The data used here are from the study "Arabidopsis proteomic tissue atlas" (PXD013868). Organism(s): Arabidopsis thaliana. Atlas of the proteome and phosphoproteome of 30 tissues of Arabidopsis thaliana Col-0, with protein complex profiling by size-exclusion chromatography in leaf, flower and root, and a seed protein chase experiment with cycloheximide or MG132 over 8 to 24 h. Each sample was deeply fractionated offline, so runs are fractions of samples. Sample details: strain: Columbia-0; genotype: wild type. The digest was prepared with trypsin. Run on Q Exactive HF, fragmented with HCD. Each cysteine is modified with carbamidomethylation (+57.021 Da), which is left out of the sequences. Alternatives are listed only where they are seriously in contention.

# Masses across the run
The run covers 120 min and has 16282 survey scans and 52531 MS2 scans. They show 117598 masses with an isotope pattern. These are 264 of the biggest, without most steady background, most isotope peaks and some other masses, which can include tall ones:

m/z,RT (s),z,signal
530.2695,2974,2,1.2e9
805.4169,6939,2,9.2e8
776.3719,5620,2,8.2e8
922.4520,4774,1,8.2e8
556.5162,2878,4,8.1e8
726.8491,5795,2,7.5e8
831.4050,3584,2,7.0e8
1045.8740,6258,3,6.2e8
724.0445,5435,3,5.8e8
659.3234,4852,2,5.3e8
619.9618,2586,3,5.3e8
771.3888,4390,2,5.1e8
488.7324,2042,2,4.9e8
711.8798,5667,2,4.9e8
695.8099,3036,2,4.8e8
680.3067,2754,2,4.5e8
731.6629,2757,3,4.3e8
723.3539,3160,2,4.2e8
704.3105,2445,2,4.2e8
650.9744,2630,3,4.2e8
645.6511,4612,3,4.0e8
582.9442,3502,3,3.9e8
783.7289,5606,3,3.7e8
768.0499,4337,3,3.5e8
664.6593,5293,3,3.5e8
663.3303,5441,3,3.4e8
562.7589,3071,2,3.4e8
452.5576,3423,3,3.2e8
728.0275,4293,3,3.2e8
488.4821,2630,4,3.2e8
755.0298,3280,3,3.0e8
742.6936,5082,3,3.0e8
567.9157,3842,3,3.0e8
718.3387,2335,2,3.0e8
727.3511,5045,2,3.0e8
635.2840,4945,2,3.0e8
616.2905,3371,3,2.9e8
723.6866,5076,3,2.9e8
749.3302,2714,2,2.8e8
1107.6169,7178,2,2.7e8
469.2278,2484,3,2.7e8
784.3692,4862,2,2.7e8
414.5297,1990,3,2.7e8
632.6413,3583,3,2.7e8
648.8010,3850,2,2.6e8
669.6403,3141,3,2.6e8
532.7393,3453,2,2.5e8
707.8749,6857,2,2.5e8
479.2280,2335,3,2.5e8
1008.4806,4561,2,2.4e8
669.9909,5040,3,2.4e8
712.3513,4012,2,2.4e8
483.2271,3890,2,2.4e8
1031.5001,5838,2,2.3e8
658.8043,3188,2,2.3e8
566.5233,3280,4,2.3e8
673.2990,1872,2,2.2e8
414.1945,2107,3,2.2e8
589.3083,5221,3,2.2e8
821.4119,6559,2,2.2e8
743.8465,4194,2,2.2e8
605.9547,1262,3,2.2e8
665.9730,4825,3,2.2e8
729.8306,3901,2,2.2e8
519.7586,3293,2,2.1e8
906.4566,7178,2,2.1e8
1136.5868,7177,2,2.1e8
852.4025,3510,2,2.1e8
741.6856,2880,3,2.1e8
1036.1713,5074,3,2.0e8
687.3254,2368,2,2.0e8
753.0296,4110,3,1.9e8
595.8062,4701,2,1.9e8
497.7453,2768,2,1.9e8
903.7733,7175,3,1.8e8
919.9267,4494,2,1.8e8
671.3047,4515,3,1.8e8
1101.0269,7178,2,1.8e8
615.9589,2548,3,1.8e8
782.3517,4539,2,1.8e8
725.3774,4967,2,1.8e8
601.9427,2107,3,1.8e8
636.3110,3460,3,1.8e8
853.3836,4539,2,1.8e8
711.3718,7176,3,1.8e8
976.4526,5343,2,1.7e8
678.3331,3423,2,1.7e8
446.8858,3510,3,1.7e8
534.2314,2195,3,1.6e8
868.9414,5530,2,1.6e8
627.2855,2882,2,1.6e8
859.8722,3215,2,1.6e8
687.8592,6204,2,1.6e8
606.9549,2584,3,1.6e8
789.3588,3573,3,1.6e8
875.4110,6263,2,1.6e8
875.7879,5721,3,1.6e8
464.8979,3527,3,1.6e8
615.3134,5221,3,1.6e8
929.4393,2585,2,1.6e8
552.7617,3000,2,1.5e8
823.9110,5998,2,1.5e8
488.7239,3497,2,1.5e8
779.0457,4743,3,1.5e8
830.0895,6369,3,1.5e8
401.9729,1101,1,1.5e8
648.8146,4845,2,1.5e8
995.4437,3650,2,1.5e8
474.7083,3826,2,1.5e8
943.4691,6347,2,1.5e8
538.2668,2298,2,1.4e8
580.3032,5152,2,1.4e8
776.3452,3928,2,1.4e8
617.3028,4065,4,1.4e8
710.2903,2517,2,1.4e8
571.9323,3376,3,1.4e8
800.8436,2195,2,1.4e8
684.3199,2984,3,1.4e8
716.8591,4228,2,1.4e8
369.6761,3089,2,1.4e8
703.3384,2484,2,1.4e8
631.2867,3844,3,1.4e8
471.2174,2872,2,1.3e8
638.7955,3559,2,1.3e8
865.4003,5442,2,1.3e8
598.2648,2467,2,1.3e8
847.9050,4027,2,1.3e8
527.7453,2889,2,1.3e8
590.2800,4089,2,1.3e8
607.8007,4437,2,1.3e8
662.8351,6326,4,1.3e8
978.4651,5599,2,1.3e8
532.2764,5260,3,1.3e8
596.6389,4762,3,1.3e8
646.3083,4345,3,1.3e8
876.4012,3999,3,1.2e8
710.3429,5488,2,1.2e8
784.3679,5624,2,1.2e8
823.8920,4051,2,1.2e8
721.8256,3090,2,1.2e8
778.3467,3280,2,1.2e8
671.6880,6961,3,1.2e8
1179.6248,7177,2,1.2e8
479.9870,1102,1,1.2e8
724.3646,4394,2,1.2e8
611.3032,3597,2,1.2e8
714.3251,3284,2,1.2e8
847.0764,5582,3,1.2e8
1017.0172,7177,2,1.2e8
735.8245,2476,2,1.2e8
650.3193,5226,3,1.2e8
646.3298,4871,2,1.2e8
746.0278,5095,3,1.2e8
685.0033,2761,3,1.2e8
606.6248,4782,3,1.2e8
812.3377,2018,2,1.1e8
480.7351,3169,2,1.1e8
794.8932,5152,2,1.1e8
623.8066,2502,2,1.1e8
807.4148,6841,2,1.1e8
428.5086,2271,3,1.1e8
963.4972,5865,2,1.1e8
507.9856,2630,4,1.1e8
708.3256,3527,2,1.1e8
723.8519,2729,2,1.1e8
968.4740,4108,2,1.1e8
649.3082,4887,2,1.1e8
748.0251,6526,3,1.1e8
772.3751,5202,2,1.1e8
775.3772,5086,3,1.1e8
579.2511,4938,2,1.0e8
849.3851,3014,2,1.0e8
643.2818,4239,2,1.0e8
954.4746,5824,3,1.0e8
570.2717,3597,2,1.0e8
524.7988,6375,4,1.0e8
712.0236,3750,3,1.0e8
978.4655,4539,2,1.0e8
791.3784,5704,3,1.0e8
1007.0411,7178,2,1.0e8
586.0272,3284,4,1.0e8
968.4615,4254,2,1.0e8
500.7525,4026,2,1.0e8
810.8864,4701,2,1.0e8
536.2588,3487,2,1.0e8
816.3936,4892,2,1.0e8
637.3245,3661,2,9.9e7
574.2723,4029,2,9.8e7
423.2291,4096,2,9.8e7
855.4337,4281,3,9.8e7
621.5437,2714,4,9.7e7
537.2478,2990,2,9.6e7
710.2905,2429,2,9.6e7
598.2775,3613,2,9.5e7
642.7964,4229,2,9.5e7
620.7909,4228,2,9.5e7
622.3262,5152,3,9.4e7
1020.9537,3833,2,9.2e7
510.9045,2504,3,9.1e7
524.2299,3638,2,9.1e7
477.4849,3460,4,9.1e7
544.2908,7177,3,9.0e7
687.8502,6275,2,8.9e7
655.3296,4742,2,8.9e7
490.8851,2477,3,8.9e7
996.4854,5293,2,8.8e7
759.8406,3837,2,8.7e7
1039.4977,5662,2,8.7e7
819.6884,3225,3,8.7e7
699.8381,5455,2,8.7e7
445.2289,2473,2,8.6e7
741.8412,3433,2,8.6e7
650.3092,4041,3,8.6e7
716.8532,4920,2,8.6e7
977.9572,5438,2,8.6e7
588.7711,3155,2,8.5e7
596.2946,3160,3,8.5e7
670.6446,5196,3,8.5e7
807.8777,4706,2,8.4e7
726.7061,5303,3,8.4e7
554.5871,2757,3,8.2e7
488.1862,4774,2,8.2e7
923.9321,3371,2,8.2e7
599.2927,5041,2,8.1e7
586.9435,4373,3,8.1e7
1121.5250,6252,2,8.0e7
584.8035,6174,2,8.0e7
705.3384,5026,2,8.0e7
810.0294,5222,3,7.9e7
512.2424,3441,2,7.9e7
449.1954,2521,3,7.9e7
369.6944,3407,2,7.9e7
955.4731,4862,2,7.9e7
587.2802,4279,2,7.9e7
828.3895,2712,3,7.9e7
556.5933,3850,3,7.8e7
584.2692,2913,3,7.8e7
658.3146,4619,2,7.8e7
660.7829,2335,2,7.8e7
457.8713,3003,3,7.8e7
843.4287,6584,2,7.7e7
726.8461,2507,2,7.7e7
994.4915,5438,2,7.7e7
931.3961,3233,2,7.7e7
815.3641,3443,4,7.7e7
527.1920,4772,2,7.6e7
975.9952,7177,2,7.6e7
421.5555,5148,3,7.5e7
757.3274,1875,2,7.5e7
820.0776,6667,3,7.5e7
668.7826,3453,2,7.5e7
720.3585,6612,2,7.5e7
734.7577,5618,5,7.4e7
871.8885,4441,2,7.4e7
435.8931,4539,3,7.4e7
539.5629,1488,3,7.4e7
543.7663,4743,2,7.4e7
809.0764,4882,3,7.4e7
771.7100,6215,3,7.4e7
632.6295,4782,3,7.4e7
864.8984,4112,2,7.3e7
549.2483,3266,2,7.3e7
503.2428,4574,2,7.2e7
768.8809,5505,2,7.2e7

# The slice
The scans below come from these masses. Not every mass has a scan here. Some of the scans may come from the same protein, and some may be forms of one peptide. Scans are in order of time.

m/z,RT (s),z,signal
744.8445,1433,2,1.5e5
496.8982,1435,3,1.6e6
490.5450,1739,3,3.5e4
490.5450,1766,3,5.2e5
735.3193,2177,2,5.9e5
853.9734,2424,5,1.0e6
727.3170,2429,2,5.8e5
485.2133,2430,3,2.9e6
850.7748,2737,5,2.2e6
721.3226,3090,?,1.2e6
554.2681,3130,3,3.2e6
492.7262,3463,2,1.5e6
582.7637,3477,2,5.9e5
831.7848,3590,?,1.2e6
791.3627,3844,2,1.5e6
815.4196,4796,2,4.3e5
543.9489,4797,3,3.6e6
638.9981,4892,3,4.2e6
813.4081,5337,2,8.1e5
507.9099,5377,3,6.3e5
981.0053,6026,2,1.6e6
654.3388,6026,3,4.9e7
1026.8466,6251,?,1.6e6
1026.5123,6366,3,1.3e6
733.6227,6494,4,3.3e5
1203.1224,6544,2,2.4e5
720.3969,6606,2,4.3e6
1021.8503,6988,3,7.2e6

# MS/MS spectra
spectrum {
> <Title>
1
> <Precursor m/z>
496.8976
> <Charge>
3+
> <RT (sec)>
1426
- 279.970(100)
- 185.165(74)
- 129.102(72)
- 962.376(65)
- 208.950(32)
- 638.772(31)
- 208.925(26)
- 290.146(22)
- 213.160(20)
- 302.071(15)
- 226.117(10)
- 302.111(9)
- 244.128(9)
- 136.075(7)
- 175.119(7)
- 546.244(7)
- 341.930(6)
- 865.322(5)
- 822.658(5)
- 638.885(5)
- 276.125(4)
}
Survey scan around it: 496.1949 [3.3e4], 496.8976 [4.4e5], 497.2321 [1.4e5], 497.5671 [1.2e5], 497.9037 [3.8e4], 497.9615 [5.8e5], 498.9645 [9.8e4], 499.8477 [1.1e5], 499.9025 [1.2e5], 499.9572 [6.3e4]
Fragment annotation:
185.165,a2
962.376,y8
638.772,y11 2+
290.146,y2
213.160,b2
244.128,internal-DK
175.119,y1
865.322,y7
Rank 1: VIADKPSDEEDDR
Reliability: 90%
From: At1g80930/F23A5_23 (At1g80930, Q9SAG7)

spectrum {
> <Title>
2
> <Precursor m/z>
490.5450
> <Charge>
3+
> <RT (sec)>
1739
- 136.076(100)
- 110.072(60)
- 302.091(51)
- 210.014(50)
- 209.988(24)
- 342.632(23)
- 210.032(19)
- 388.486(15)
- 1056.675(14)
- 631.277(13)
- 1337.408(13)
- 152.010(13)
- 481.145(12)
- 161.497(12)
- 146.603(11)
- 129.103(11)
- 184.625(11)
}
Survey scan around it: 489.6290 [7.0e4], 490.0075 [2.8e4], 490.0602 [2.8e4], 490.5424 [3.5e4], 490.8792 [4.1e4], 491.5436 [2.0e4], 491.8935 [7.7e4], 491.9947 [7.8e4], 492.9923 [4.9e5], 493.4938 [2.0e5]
Fragment annotation:
136.076,imm Y
631.277,b5
Rank 1: KEPM[+15.9949]EVDDDYGR
Reliability: 60%
From: At1g80930/F23A5_23 (At1g80930, Q9SAG7), if the peptide is right

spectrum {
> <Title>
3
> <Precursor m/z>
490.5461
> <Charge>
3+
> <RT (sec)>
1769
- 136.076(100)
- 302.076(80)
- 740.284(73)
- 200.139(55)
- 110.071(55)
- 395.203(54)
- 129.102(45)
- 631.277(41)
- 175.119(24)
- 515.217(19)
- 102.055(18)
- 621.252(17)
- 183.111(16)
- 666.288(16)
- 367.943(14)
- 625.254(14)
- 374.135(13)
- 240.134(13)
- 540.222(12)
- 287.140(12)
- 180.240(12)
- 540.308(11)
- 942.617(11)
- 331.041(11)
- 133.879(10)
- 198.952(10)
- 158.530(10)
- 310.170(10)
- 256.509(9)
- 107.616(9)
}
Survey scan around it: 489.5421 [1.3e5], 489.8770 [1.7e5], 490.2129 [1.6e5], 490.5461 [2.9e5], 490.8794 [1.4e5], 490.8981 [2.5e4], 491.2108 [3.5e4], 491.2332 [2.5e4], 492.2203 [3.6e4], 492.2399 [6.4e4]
Fragment annotation:
136.076,imm Y
740.284,y6
395.203,y3
631.277,b5
175.119,y1
102.055,imm E
625.254,y5
374.135,internal-EPM[+15.9949]
240.134,b2-H2O
Rank 1: KEPM[+15.9949]EVDDDYGR
Reliability: 90%
From: At1g80930/F23A5_23 (At1g80930, Q9SAG7)

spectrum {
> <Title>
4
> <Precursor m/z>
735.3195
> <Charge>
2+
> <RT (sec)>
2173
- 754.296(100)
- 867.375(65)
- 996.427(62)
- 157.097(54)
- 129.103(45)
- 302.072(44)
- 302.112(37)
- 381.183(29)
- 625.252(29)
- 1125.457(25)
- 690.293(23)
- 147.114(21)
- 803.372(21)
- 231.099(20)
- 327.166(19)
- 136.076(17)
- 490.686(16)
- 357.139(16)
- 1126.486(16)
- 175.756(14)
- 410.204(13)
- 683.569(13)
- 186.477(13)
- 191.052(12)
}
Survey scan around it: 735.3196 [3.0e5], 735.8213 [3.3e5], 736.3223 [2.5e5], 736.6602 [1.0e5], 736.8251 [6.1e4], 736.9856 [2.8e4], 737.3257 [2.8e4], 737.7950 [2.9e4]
Fragment annotation:
754.296,y6
867.375,y7
996.427,y8
157.097,b2
129.103,a2
381.183,y3
625.252,y5
1125.457,y9
690.293,y6-CH4SO
147.114,y1
231.099,internal-TE
327.166,b4-H2O
Rank 1: VGSTEEIEDESM[+15.9949]K
Reliability: 99%
From: TRUD domain-containing protein (AN1_LOCUS11774, A0A654F5B2)

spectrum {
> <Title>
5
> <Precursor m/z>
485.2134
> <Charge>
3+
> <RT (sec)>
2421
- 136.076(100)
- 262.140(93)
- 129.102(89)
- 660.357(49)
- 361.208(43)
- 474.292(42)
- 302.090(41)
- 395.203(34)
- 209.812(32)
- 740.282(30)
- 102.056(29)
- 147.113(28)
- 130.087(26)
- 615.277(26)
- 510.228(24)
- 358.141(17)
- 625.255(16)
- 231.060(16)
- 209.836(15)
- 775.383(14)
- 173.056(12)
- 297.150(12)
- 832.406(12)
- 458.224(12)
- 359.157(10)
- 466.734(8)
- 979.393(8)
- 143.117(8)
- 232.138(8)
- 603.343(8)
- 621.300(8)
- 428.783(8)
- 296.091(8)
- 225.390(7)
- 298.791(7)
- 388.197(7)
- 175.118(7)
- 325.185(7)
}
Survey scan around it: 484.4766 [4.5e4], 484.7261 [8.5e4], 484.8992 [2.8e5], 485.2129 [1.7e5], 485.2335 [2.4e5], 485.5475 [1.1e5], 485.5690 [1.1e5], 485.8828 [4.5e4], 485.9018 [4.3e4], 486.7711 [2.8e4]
Against scan 3, this peptide measures about 16.00 Da lighter. Shared peaks include that scan's y1, y3, y5 and y6. Moved by the same mass: that scan's b5 to 615.277.
Fragment annotation:
136.076,imm Y
395.203,y3
740.282,y6
102.056,imm E
615.277,b5
510.228,y4
358.141,internal-EPM
625.255,y5
232.138,y2
175.118,y1
Rank 1: KEPMEVDDDYGR
Reliability: 99%
From: At1g80930/F23A5_23 (At1g80930, Q9SAG7)

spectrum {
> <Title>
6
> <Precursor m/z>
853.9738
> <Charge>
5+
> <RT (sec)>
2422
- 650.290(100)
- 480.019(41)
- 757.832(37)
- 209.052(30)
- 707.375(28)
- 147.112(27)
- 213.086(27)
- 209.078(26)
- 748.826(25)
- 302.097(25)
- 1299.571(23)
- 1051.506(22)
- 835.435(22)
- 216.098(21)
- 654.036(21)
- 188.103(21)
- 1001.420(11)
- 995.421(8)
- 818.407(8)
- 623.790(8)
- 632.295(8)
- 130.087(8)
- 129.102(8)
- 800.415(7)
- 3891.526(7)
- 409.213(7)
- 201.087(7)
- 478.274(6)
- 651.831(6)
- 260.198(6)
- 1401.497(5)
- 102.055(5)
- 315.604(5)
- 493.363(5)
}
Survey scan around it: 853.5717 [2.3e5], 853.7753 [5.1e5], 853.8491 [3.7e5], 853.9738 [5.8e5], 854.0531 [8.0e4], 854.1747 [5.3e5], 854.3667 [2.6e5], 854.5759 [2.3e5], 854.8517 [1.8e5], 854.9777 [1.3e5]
Fragment annotation:
707.375,y6
147.112,y1
748.826,b14 2+
1051.506,y9
835.435,y7
818.407,y7-NH3
623.790,y11-NH3 2+
632.295,y11 2+
130.087,y1-NH3
129.102,y1-H2O
409.213,y7-H2O 2+
478.274,y4
260.198,y2
102.055,imm E
Rank 1: SDTNPHDSGETNLKDQTDSNEAEKDTGNPDSEQTQM[+15.9949]ALK selected as M+2
Reliability: 50%
From: TRUD domain-containing protein (AN1_LOCUS11774, A0A654F5B2), if the peptide is right

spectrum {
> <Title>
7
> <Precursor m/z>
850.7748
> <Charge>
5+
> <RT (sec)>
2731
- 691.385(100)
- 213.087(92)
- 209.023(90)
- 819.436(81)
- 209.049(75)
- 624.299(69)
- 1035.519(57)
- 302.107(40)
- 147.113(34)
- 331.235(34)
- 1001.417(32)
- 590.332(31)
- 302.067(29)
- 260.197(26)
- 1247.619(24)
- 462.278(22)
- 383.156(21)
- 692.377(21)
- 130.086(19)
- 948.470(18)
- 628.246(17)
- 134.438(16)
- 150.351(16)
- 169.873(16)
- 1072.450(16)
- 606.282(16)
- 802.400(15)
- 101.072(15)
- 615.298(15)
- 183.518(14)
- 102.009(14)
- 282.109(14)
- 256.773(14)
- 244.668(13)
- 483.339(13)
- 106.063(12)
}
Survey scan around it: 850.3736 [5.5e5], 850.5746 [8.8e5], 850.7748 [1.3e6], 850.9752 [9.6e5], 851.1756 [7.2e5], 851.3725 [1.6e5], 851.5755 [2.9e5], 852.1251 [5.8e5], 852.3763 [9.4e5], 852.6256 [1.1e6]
Fragment annotation:
691.385,y6
213.087,internal-PD
819.436,y7
624.299,y11 2+
1035.519,y9
147.113,y1
331.235,y3
590.332,y5
260.197,y2
1247.619,y11
462.278,y4
130.086,y1-NH3
948.470,y8
628.246,b12 2+
802.400,y7-NH3
101.072,imm Q
615.298,y11-H2O 2+
Rank 1: SDTNPHDSGETNLKDQTDSNEAEKDTGNPDSEQTQMALK selected as M+2
Reliability: 75%
From: TRUD domain-containing protein (AN1_LOCUS11774, A0A654F5B2), if the peptide is right

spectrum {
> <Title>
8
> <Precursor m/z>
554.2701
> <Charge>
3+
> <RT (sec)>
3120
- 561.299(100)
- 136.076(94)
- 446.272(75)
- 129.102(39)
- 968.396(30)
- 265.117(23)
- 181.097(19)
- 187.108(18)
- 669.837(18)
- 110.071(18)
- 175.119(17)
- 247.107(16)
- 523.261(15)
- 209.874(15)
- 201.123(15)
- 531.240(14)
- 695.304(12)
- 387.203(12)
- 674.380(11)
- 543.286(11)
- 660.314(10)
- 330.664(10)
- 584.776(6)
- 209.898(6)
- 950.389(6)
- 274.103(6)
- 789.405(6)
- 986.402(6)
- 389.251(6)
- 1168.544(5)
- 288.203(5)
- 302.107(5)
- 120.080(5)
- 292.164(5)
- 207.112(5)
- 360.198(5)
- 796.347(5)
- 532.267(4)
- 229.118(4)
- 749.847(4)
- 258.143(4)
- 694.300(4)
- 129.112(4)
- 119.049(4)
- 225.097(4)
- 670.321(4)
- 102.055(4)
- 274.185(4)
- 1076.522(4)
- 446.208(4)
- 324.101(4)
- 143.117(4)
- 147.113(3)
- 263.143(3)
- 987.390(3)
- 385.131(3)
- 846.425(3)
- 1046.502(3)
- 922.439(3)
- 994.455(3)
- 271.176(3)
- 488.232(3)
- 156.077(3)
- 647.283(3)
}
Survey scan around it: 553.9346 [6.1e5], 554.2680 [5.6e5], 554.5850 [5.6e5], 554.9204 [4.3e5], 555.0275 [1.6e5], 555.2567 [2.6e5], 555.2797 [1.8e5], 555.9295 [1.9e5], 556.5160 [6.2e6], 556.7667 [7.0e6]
Fragment annotation:
561.299,y5
136.076,imm Y
446.272,y4
968.396,b8-H2O
265.117,a2
175.119,y1
201.123,internal-DI-CO
695.304,b5-H2O
674.380,y6
543.286,y5-H2O
274.103,internal-TGD
789.405,y7
986.402,b8
389.251,y3
288.203,y2
292.164,internal-YK
796.347,b6-H2O
229.118,internal-DI
258.143,internal-KE
129.112,imm R
102.055,a1
1076.522,y10
846.425,y8
271.176,y2-NH3
Rank 1: EYYKETGDIDGTIR selected as M+1
Reliability: 50%
Could also be: EYYKETGDIDGTLR selected as M+1, 50%
From: TRUD domain-containing protein (AN1_LOCUS11774, A0A654F5B2)

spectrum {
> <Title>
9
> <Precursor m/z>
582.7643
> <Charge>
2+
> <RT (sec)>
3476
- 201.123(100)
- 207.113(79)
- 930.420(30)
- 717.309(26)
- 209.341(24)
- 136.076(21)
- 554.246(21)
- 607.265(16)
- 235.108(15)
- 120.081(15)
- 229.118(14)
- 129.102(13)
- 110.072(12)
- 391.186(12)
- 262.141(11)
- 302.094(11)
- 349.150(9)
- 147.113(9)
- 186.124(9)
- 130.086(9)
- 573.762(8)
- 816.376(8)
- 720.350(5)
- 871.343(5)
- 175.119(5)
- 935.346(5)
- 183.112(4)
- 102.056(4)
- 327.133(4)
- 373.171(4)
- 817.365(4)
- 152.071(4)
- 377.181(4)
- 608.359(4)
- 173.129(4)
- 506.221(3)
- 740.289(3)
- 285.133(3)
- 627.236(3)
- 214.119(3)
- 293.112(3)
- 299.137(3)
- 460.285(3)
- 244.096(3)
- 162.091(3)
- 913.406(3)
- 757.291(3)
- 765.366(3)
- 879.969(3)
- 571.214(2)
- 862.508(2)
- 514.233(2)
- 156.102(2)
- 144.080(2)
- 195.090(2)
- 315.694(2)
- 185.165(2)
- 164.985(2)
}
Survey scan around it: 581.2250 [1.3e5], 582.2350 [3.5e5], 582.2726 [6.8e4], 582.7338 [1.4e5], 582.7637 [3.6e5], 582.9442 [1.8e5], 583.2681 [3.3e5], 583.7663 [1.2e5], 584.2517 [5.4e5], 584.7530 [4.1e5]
Fragment annotation:
207.113,a2
930.420,y7
717.309,y5
136.076,imm Y
554.246,y4
235.108,b2
120.081,imm F
129.102,y1-H2O
391.186,y3
262.141,y2
349.150,b3
147.113,y1
186.124,internal-NV-CO
130.086,y1-NH3
573.762,precursor-H2O 2+
816.376,y6
102.056,imm E
327.133,internal-YY
373.171,y3-H2O
377.181,internal-NVY
214.119,internal-NV
293.112,internal-YE
299.137,internal-YY-CO
Rank 1: SFNVYYEDK
Reliability: 99%
From: Uncharacterized protein At1g24485 (RWK1, A5PHT0)

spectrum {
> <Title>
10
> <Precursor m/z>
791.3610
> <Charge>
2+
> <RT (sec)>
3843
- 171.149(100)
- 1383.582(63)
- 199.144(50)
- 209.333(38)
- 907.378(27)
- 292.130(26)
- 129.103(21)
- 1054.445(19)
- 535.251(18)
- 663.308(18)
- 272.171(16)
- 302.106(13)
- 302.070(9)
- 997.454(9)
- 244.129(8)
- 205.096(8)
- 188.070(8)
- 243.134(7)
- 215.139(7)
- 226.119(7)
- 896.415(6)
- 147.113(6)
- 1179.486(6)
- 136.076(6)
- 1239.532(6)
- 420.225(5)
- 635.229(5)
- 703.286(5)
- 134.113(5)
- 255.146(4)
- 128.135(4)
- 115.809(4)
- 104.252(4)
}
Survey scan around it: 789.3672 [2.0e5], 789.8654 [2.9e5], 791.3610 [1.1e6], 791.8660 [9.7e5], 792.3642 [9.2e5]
Fragment annotation:
171.149,a2
1383.582,y13
199.144,b2
907.378,y8
292.130,y2
1054.445,y9
535.251,y4
663.308,y6
244.129,internal-DK
205.096,y1
1239.532,y11
420.225,y3
Rank 1: VVGSGQFDEGADKSW
Reliability: 99%
From: LRR repeats and ubiquitin-like domain-containing protein At2g30105 (At2g30105, P0C895)

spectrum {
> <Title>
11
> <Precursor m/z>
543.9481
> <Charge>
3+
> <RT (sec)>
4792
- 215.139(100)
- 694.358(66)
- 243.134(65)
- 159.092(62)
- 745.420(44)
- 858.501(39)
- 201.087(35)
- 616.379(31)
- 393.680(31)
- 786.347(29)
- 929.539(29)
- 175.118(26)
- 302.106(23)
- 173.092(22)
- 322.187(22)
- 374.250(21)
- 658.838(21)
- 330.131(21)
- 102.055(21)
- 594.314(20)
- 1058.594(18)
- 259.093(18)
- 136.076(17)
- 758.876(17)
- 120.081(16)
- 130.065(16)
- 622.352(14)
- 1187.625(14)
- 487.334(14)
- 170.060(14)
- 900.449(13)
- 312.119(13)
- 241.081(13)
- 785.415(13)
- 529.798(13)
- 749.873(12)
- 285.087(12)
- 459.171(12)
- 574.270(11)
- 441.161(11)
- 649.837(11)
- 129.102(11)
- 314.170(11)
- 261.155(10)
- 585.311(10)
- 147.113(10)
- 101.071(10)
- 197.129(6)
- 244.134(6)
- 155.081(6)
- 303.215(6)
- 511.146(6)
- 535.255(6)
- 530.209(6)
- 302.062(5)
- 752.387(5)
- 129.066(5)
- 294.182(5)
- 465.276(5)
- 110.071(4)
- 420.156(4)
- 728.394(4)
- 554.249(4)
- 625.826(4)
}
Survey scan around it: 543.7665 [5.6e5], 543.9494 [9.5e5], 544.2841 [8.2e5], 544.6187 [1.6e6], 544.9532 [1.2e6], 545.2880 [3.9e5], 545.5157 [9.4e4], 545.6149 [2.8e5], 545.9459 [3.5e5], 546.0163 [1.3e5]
Fragment annotation:
215.139,a2
694.358,y12 2+
243.134,b2
745.420,y6
858.501,y7
201.087,internal-EA
616.379,y5
929.539,y8
175.118,y1
173.092,internal-EA-CO
374.250,y3
658.838,y11 2+
330.131,internal-EAE
102.055,imm E
594.314,y10 2+
1058.594,y9
259.093,internal-EE
758.876,y13 2+
1187.625,y10
487.334,y4
312.119,internal-EAE-H2O
241.081,internal-EE-H2O
529.798,y9 2+
749.873,y13-H2O 2+
459.171,internal-EAEE
649.837,y11-H2O 2+
314.170,b3
585.311,y10-H2O 2+
303.215,y2
465.276,y8 2+
728.394,y6-NH3
554.249,b5-H2O
Rank 1: LEAEEEALEELAKR
Reliability: 99%
From: Microfibril-associated protein-like (MPI7.7, Q9FKN6)

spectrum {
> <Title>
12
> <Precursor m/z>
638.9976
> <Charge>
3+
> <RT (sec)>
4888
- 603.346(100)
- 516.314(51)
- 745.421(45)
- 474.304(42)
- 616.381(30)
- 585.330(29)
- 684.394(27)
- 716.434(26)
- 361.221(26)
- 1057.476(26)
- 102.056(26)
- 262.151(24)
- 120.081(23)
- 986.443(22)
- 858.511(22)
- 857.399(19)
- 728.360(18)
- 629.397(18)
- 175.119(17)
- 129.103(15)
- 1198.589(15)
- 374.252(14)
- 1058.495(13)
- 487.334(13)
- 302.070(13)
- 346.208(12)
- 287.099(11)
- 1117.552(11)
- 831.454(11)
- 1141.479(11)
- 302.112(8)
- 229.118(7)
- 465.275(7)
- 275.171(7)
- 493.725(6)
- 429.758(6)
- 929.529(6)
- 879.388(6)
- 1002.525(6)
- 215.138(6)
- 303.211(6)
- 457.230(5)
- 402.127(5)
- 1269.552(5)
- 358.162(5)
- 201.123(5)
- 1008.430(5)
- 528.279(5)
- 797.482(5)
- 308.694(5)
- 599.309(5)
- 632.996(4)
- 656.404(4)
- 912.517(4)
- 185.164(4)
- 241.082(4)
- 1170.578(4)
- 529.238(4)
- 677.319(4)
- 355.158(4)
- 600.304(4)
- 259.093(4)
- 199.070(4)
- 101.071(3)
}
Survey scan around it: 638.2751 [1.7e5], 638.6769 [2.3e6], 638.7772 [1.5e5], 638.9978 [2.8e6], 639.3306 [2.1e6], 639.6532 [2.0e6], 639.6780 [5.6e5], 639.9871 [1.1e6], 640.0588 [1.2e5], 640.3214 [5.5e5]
Relative to scan 11, the neutral mass is about 285.15 Da heavier. Shared peaks include that scan's y2, y3, y4, y5, y6, y7, y8 and y8 2+. Shifted by that mass: that scan's b2 to 528.279 (b4 here), b3 to 599.309 (b5 here).
Fragment annotation:
745.421,y6
616.381,y5
1057.476,b9
102.056,a1
986.443,b8
858.511,y7
857.399,b7
728.360,b6
175.119,y1
374.252,y3
487.334,y4
465.275,y8 2+
493.725,b8 2+
429.758,y7 2+
929.529,y8
303.211,y2
528.279,b4
308.694,y5 2+
599.309,b5
632.996,precursor-H2O 3+
912.517,y8-NH3
1170.578,b10
529.238,b9 2+
Rank 1: ERLEAEEEALEELAKR
Reliability: 98%
From: Microfibril-associated protein-like (MPI7.7, Q9FKN6)

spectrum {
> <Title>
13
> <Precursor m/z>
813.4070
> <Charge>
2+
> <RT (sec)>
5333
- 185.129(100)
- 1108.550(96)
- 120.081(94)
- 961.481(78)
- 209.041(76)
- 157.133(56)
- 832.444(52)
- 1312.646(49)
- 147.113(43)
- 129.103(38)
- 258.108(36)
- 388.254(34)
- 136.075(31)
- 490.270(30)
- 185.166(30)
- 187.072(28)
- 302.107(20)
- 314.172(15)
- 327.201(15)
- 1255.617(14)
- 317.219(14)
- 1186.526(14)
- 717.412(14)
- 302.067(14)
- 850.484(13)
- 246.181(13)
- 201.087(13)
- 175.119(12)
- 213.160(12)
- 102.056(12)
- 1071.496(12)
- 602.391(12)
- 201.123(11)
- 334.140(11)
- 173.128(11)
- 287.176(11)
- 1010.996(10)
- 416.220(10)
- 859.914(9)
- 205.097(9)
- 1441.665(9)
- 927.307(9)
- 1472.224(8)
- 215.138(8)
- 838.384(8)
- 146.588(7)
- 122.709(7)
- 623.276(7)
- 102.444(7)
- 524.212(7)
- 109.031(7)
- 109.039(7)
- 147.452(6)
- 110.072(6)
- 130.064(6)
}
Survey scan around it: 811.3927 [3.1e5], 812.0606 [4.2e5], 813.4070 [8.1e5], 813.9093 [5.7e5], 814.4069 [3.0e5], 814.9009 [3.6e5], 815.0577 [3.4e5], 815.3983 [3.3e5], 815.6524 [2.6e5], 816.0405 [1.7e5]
Fragment annotation:
185.129,b2
1108.550,y10
120.081,imm F
961.481,y9
157.133,a2
832.444,y8
1312.646,y12
147.113,y1
129.103,y1-H2O
258.108,internal-AEG
388.254,y4
187.072,internal-EG
314.172,b3
1255.617,y11
317.219,y3
717.412,y7
246.181,y2
201.087,internal-AE
102.056,imm E
602.391,y6
334.140,internal-EGF
205.097,internal-GF
1441.665,y13
215.138,internal-TI
Rank 1: LAEGFFEDDTIAAVK
Reliability: 99%
From: Endonuclease 5 (ENDO5, F4JJL3)

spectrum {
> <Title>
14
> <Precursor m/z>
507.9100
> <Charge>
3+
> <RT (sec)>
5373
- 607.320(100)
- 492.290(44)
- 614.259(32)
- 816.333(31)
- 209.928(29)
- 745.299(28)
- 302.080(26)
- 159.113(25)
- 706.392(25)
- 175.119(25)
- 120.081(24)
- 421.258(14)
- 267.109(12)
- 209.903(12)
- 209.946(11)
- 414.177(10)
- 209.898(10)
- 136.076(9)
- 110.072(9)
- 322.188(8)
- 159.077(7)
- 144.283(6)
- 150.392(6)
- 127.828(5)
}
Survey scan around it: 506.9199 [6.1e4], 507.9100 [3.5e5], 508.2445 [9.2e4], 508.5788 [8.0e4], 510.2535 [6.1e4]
Fragment annotation:
607.320,y5
492.290,y4
614.259,b5
816.333,b7
745.299,b6
706.392,y6
175.119,y1
120.081,imm F
421.258,y3
267.109,b2
414.177,b3
110.072,imm H
322.188,y2
Rank 1: EHFAEMAVDAVFR
Reliability: 99%
From: T-complex protein 1 subunit beta (CCT2, Q940P8)

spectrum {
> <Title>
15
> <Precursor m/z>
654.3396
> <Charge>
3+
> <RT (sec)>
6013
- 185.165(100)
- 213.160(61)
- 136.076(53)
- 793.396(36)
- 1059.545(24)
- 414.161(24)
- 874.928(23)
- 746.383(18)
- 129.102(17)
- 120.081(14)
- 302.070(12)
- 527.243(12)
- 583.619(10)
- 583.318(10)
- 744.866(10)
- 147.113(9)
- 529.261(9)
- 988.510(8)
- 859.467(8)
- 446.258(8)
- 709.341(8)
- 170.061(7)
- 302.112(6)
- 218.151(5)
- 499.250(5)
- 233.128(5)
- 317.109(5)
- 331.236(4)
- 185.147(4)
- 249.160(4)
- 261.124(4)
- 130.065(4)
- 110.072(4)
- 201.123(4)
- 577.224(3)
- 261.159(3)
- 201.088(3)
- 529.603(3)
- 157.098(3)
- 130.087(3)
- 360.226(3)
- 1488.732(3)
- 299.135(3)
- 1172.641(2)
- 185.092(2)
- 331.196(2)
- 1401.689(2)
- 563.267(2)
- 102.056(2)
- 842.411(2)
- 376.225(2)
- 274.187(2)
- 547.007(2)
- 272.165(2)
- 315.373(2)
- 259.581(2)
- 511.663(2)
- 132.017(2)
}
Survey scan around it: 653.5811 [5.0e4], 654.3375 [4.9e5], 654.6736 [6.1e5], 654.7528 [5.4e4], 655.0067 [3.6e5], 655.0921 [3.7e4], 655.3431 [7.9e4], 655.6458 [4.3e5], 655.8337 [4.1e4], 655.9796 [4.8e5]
Fragment annotation:
185.165,a2
213.160,b2
136.076,imm Y
793.396,y14 2+
1059.545,y9
414.161,internal-PSND
874.928,y15 2+
746.383,y6
129.102,y1-H2O
527.243,internal-PSNDI
583.619,y15 3+
583.318,y5
744.866,y13 2+
147.113,y1
988.510,y8
859.467,y7
446.258,y4
218.151,y2
233.128,internal-YP-CO
317.109,internal-SND
331.236,y3
261.124,internal-YP
110.072,imm H
201.123,y2-NH3
201.088,internal-AE
157.098,internal-PS-CO
130.087,y1-NH3
1488.732,y13
299.135,internal-PSN
1172.641,y10
185.092,internal-PS
1401.689,y12
102.056,imm E
376.225,b3
Rank 1: VIYPSNDIAEIYHDLAK
Reliability: 99%
From: TRUD domain-containing protein (AN1_LOCUS11774, A0A654F5B2)

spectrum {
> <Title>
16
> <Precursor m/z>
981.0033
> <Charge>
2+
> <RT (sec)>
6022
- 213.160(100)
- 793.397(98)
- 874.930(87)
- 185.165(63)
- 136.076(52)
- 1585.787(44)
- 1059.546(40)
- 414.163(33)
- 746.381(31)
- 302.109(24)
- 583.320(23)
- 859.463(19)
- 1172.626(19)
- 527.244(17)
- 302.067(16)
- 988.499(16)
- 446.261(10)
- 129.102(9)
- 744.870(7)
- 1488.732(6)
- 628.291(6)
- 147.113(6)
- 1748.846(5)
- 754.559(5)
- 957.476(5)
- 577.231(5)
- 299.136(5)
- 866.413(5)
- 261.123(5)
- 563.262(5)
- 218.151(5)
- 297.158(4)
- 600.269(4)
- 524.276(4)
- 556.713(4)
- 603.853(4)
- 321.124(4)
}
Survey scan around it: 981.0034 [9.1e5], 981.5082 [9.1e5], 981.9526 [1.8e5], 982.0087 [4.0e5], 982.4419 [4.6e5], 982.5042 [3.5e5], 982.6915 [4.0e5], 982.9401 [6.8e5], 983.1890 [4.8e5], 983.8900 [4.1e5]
The same neutral mass as scan 15, in a different charge state and at about the same time. Recurring here: scan 15's y6, y7, y9, y10, y13, y13 2+, y14 2+ and y15 2+.
Fragment annotation:
213.160,b2
793.397,y14 2+
874.930,y15 2+
185.165,a2
136.076,imm Y
1585.787,y14
1059.546,y9
414.163,internal-PSND
746.381,y6
583.320,y5
859.463,y7
1172.626,y10
527.244,internal-PSNDI
446.261,y4
129.102,y1-H2O
744.870,y13 2+
1488.732,y13
147.113,y1
1748.846,y15
299.136,internal-PSN
866.413,y15-NH3 2+
261.123,internal-YP
218.151,y2
Rank 1: VIYPSNDIAEIYHDLAK
Reliability: 99%
From: TRUD domain-containing protein (AN1_LOCUS11774, A0A654F5B2)

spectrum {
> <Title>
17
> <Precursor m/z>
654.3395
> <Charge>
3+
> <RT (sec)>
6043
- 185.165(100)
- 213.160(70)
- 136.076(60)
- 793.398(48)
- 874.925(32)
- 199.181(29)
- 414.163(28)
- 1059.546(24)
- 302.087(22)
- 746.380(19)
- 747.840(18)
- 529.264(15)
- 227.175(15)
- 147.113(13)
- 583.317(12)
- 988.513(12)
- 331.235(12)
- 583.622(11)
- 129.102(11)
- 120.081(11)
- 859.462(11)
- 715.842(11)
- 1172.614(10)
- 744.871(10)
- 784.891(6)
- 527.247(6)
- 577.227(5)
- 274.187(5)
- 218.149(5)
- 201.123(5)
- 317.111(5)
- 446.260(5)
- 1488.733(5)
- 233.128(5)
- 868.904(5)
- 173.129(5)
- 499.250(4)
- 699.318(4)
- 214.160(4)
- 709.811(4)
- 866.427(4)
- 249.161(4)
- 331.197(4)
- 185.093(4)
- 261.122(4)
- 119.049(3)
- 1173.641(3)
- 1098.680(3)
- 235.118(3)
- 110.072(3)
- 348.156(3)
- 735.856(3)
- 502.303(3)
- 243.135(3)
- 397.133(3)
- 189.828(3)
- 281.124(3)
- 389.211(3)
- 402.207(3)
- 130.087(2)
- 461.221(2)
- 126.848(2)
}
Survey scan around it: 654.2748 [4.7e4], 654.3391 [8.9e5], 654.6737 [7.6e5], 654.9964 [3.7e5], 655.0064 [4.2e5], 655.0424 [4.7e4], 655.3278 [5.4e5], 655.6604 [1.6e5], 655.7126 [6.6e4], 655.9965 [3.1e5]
The same precursor as scan 15. The peaks in common include scan 15's y7, y8, y9, y13, y13 2+, y14 2+, y15 2+ and y15 3+.
Fragment annotation:
185.165,a2
213.160,b2
136.076,imm Y
793.398,y14 2+
874.925,y15 2+
414.163,internal-PSND
1059.546,y9
746.380,y6
529.264,y14 3+
147.113,y1
583.317,y5
988.513,y8
331.235,y3
583.622,y15 3+
129.102,y1-H2O
859.462,y7
1172.614,y10
744.871,y13 2+
784.891,y14-NH3 2+
527.247,internal-PSNDI
218.149,y2
201.123,y2-NH3
317.111,internal-SND
446.260,y4
1488.733,y13
233.128,internal-YP-CO
866.427,y15-NH3 2+
185.093,internal-PS
261.122,internal-YP
110.072,imm H
348.156,internal-YPS
735.856,y13-H2O 2+
243.135,internal-EI
130.087,y1-NH3
Rank 1: VIYPSNDIAEIYHDLAK
Reliability: 99%
From: TRUD domain-containing protein (AN1_LOCUS11774, A0A654F5B2)

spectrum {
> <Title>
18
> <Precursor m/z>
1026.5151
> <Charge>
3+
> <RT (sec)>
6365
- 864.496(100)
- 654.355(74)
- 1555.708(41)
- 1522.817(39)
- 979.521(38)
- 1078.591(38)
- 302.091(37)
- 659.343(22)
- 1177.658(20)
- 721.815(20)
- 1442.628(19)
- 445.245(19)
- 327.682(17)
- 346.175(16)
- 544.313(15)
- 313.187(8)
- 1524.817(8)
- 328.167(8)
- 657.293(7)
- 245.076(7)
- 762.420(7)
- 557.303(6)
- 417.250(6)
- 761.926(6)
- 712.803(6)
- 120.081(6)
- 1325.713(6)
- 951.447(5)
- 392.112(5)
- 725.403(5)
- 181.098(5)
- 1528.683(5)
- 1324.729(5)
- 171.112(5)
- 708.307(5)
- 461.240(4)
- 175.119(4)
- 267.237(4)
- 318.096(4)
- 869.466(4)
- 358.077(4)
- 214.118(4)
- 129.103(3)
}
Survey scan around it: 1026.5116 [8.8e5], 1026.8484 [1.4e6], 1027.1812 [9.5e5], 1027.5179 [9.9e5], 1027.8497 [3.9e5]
Fragment annotation:
864.496,y8
654.355,y6
1555.708,b14
1522.817,y14
979.521,y9
1078.591,y10
659.343,internal-PTFVVD
1177.658,y11
721.815,b13 2+
1442.628,b13
445.245,internal-PTFV
327.682,y6 2+
346.175,internal-PTF
544.313,internal-PTFVV
328.167,internal-PTF-H2O
657.293,b12 2+
245.076,internal-DE
557.303,y5
712.803,b13-H2O 2+
120.081,imm F
392.112,internal-M[+15.9949]DE
1324.729,y12
171.112,internal-GL
461.240,internal-FVVD
175.119,y1
Rank 1: ILHSGNSDNLM[+15.9949]DEIPTFVVDPLPPGLDR
Reliability: 90%
From: Hydroxyproline O-arabinosyltransferase 3 (HPAT3, Q9FY51)

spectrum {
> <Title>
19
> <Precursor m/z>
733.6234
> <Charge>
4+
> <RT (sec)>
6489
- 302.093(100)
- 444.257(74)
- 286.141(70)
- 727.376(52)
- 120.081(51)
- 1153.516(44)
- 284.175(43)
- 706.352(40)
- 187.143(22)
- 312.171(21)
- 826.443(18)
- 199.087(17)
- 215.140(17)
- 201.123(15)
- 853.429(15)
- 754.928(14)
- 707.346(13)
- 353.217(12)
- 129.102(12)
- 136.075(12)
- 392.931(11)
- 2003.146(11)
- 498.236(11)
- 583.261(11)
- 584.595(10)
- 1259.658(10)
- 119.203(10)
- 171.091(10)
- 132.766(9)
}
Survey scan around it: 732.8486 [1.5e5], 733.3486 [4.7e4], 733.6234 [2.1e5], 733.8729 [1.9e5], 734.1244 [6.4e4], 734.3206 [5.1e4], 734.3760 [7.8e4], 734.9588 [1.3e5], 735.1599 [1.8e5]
Fragment annotation: no ion series assigned
Rank 1: none found

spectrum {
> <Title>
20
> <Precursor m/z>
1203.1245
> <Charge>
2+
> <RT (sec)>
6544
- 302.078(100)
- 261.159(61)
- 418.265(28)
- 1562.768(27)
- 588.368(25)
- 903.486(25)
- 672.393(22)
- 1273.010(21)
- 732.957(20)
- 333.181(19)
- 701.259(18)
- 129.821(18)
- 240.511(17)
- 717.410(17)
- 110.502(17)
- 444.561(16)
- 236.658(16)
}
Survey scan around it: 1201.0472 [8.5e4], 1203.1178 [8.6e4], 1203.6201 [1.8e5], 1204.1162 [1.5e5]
Fragment annotation:
261.159,b2
418.265,y4
1562.768,y14
588.368,y6
903.486,y8
717.410,y7
Rank 1: LFLQGNGLSDESIQWEGIASLK
Reliability: 90%
From: LRR repeats and ubiquitin-like domain-containing protein At2g30105 (At2g30105, P0C895)

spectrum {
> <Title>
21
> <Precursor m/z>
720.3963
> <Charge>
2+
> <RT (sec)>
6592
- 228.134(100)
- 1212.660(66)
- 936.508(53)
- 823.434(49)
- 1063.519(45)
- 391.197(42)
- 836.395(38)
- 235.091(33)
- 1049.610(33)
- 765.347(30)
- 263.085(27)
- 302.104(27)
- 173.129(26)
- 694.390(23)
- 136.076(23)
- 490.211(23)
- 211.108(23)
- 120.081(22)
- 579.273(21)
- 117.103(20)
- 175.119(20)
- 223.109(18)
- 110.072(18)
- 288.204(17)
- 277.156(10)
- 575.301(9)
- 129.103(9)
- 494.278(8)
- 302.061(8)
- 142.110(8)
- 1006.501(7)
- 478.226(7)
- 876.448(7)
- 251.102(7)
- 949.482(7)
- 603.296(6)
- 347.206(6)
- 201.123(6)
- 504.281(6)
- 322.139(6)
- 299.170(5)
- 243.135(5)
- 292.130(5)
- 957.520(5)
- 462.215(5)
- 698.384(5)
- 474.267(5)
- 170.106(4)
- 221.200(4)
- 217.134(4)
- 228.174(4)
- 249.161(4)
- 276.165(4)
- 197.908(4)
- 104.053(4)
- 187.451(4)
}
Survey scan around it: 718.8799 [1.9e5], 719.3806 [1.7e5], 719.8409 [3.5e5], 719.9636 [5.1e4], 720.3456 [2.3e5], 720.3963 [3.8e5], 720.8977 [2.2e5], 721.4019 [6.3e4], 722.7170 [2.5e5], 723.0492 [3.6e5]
Fragment annotation:
228.134,b2
1212.660,y10
936.508,y8
823.434,y7
391.197,b3
1049.610,y9
173.129,internal-SL-CO
694.390,y6
136.076,imm Y
211.108,b2-NH3
120.081,imm F
175.119,y1
277.156,internal-YL
494.278,y4
347.206,y3
201.123,internal-SL
504.281,b4
243.135,internal-IE
292.130,internal-QY
249.161,internal-YL-CO
276.165,y2
Rank 1: VQYLIESLFATR
Reliability: 99%
From: At1g80930/F23A5_23 (At1g80930, Q9SAG7)

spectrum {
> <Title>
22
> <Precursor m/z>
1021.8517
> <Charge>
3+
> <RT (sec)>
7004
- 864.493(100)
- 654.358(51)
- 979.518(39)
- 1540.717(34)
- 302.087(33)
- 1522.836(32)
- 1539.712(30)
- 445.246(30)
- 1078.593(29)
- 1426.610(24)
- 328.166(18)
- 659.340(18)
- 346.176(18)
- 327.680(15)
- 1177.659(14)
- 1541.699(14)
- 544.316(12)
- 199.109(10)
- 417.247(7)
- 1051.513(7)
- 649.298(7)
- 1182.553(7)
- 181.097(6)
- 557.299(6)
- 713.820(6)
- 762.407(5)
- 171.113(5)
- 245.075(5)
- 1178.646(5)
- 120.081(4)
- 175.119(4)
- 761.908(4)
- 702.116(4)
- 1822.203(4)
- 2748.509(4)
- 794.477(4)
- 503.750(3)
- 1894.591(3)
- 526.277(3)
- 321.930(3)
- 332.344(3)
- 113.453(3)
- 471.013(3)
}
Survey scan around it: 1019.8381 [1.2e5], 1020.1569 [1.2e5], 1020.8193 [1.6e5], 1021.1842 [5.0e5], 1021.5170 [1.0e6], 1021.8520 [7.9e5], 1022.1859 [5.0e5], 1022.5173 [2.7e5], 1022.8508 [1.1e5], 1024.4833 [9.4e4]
Fragment annotation:
864.493,y8
654.358,y6
979.518,y9
1540.717,b14 13C
1522.836,y14
1539.712,b14
445.246,internal-PTFV
1078.593,y10
1426.610,b13
659.340,internal-PTFVVD
346.176,b7-H2O 2+
327.680,y6 2+
1177.659,y11
544.316,internal-PTFVV
199.109,internal-PT
1051.513,b10
649.298,b12 2+
1182.553,b11
181.097,internal-PT-H2O
557.299,y5
713.820,b13 2+
762.407,y14 2+ 13C
171.113,internal-GL
245.075,internal-DE
120.081,imm F
175.119,y1
761.908,y14 2+
Rank 1: ILHSGNSDNLMDEIPTFVVDPLPPGLDR selected as M+2
Reliability: 90%
From: Hydroxyproline O-arabinosyltransferase 3 (HPAT3, Q9FY51)

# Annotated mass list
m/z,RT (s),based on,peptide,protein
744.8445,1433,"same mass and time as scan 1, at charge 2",VIADKPSDEEDDR,At1g80930/F23A5_23 (Q9SAG7)
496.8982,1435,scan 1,VIADKPSDEEDDR,At1g80930/F23A5_23 (Q9SAG7)
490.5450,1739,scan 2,KEPM[+15.9949]EVDDDYGR (uncertain),"At1g80930/F23A5_23 (Q9SAG7), if the peptide is right"
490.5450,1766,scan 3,KEPM[+15.9949]EVDDDYGR,At1g80930/F23A5_23 (Q9SAG7)
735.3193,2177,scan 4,VGSTEEIEDESM[+15.9949]K,TRUD domain-containing protein (A0A654F5B2)
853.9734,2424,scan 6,SDTNPHDSGETNLKDQTDSNEAEKDTGNPDSEQTQM[+15.9949]ALK selected as M+2 (uncertain),"TRUD domain-containing protein (A0A654F5B2), if the peptide is right"
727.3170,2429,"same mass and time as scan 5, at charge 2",KEPMEVDDDYGR,At1g80930/F23A5_23 (Q9SAG7)
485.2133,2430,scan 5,KEPMEVDDDYGR,At1g80930/F23A5_23 (Q9SAG7)
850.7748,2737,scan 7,SDTNPHDSGETNLKDQTDSNEAEKDTGNPDSEQTQMALK selected as M+2 (uncertain),"TRUD domain-containing protein (A0A654F5B2), if the peptide is right"
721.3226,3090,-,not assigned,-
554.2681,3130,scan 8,EYYKETGDIDGTIR selected as M+1 (I or L uncertain),TRUD domain-containing protein (A0A654F5B2)
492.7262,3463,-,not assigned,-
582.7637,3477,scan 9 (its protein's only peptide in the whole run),SFNVYYEDK,RWK1 (rests on one peptide)
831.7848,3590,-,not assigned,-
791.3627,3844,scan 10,VVGSGQFDEGADKSW,At2g30105
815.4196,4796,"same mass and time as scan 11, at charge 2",LEAEEEALEELAKR,MPI7.7
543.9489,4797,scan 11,LEAEEEALEELAKR,MPI7.7
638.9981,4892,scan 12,ERLEAEEEALEELAKR,MPI7.7
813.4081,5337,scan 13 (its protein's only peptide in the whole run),LAEGFFEDDTIAAVK,ENDO5 (rests on one peptide)
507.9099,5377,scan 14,EHFAEMAVDAVFR,CCT2
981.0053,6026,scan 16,VIYPSNDIAEIYHDLAK,TRUD domain-containing protein (A0A654F5B2)
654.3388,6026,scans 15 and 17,VIYPSNDIAEIYHDLAK,TRUD domain-containing protein (A0A654F5B2)
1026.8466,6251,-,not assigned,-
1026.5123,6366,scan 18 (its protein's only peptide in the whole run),ILHSGNSDNLM[+15.9949]DEIPTFVVDPLPPGLDR,HPAT3 (rests on one peptide)
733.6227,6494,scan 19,not assigned,-
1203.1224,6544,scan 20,LFLQGNGLSDESIQWEGIASLK,At2g30105
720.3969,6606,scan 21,VQYLIESLFATR,At1g80930/F23A5_23 (Q9SAG7)
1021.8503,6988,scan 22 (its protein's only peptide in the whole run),ILHSGNSDNLMDEIPTFVVDPLPPGLDR selected as M+2,HPAT3 (rests on one peptide)

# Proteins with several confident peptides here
- Scans 1, 3, 5 and 21: 3 peptides of At1g80930/F23A5_23 (At1g80930, Q9SAG7). These scans cover residues 146-157, 181-193 and 532-543 of its 900 residues. Scan 2 may belong here too.
- Scans 4, 8, 15, 16 and 17: 3 peptides of TRUD domain-containing protein (AN1_LOCUS11774, A0A654F5B2). These scans cover residues 410-423, 566-582 and 648-660 of its 731 residues. Scans 6 and 7 may belong here too.
- Scans 10 and 20: 2 peptides of LRR repeats and ubiquitin-like domain-containing protein At2g30105 (At2g30105, P0C895). These scans cover residues 181-202 and 360-374 of its 374 residues.
- Scans 11 and 12: 2 peptides of Microfibril-associated protein-like (MPI7.7, Q9FKN6). These scans cover residues 198-213 of its 435 residues.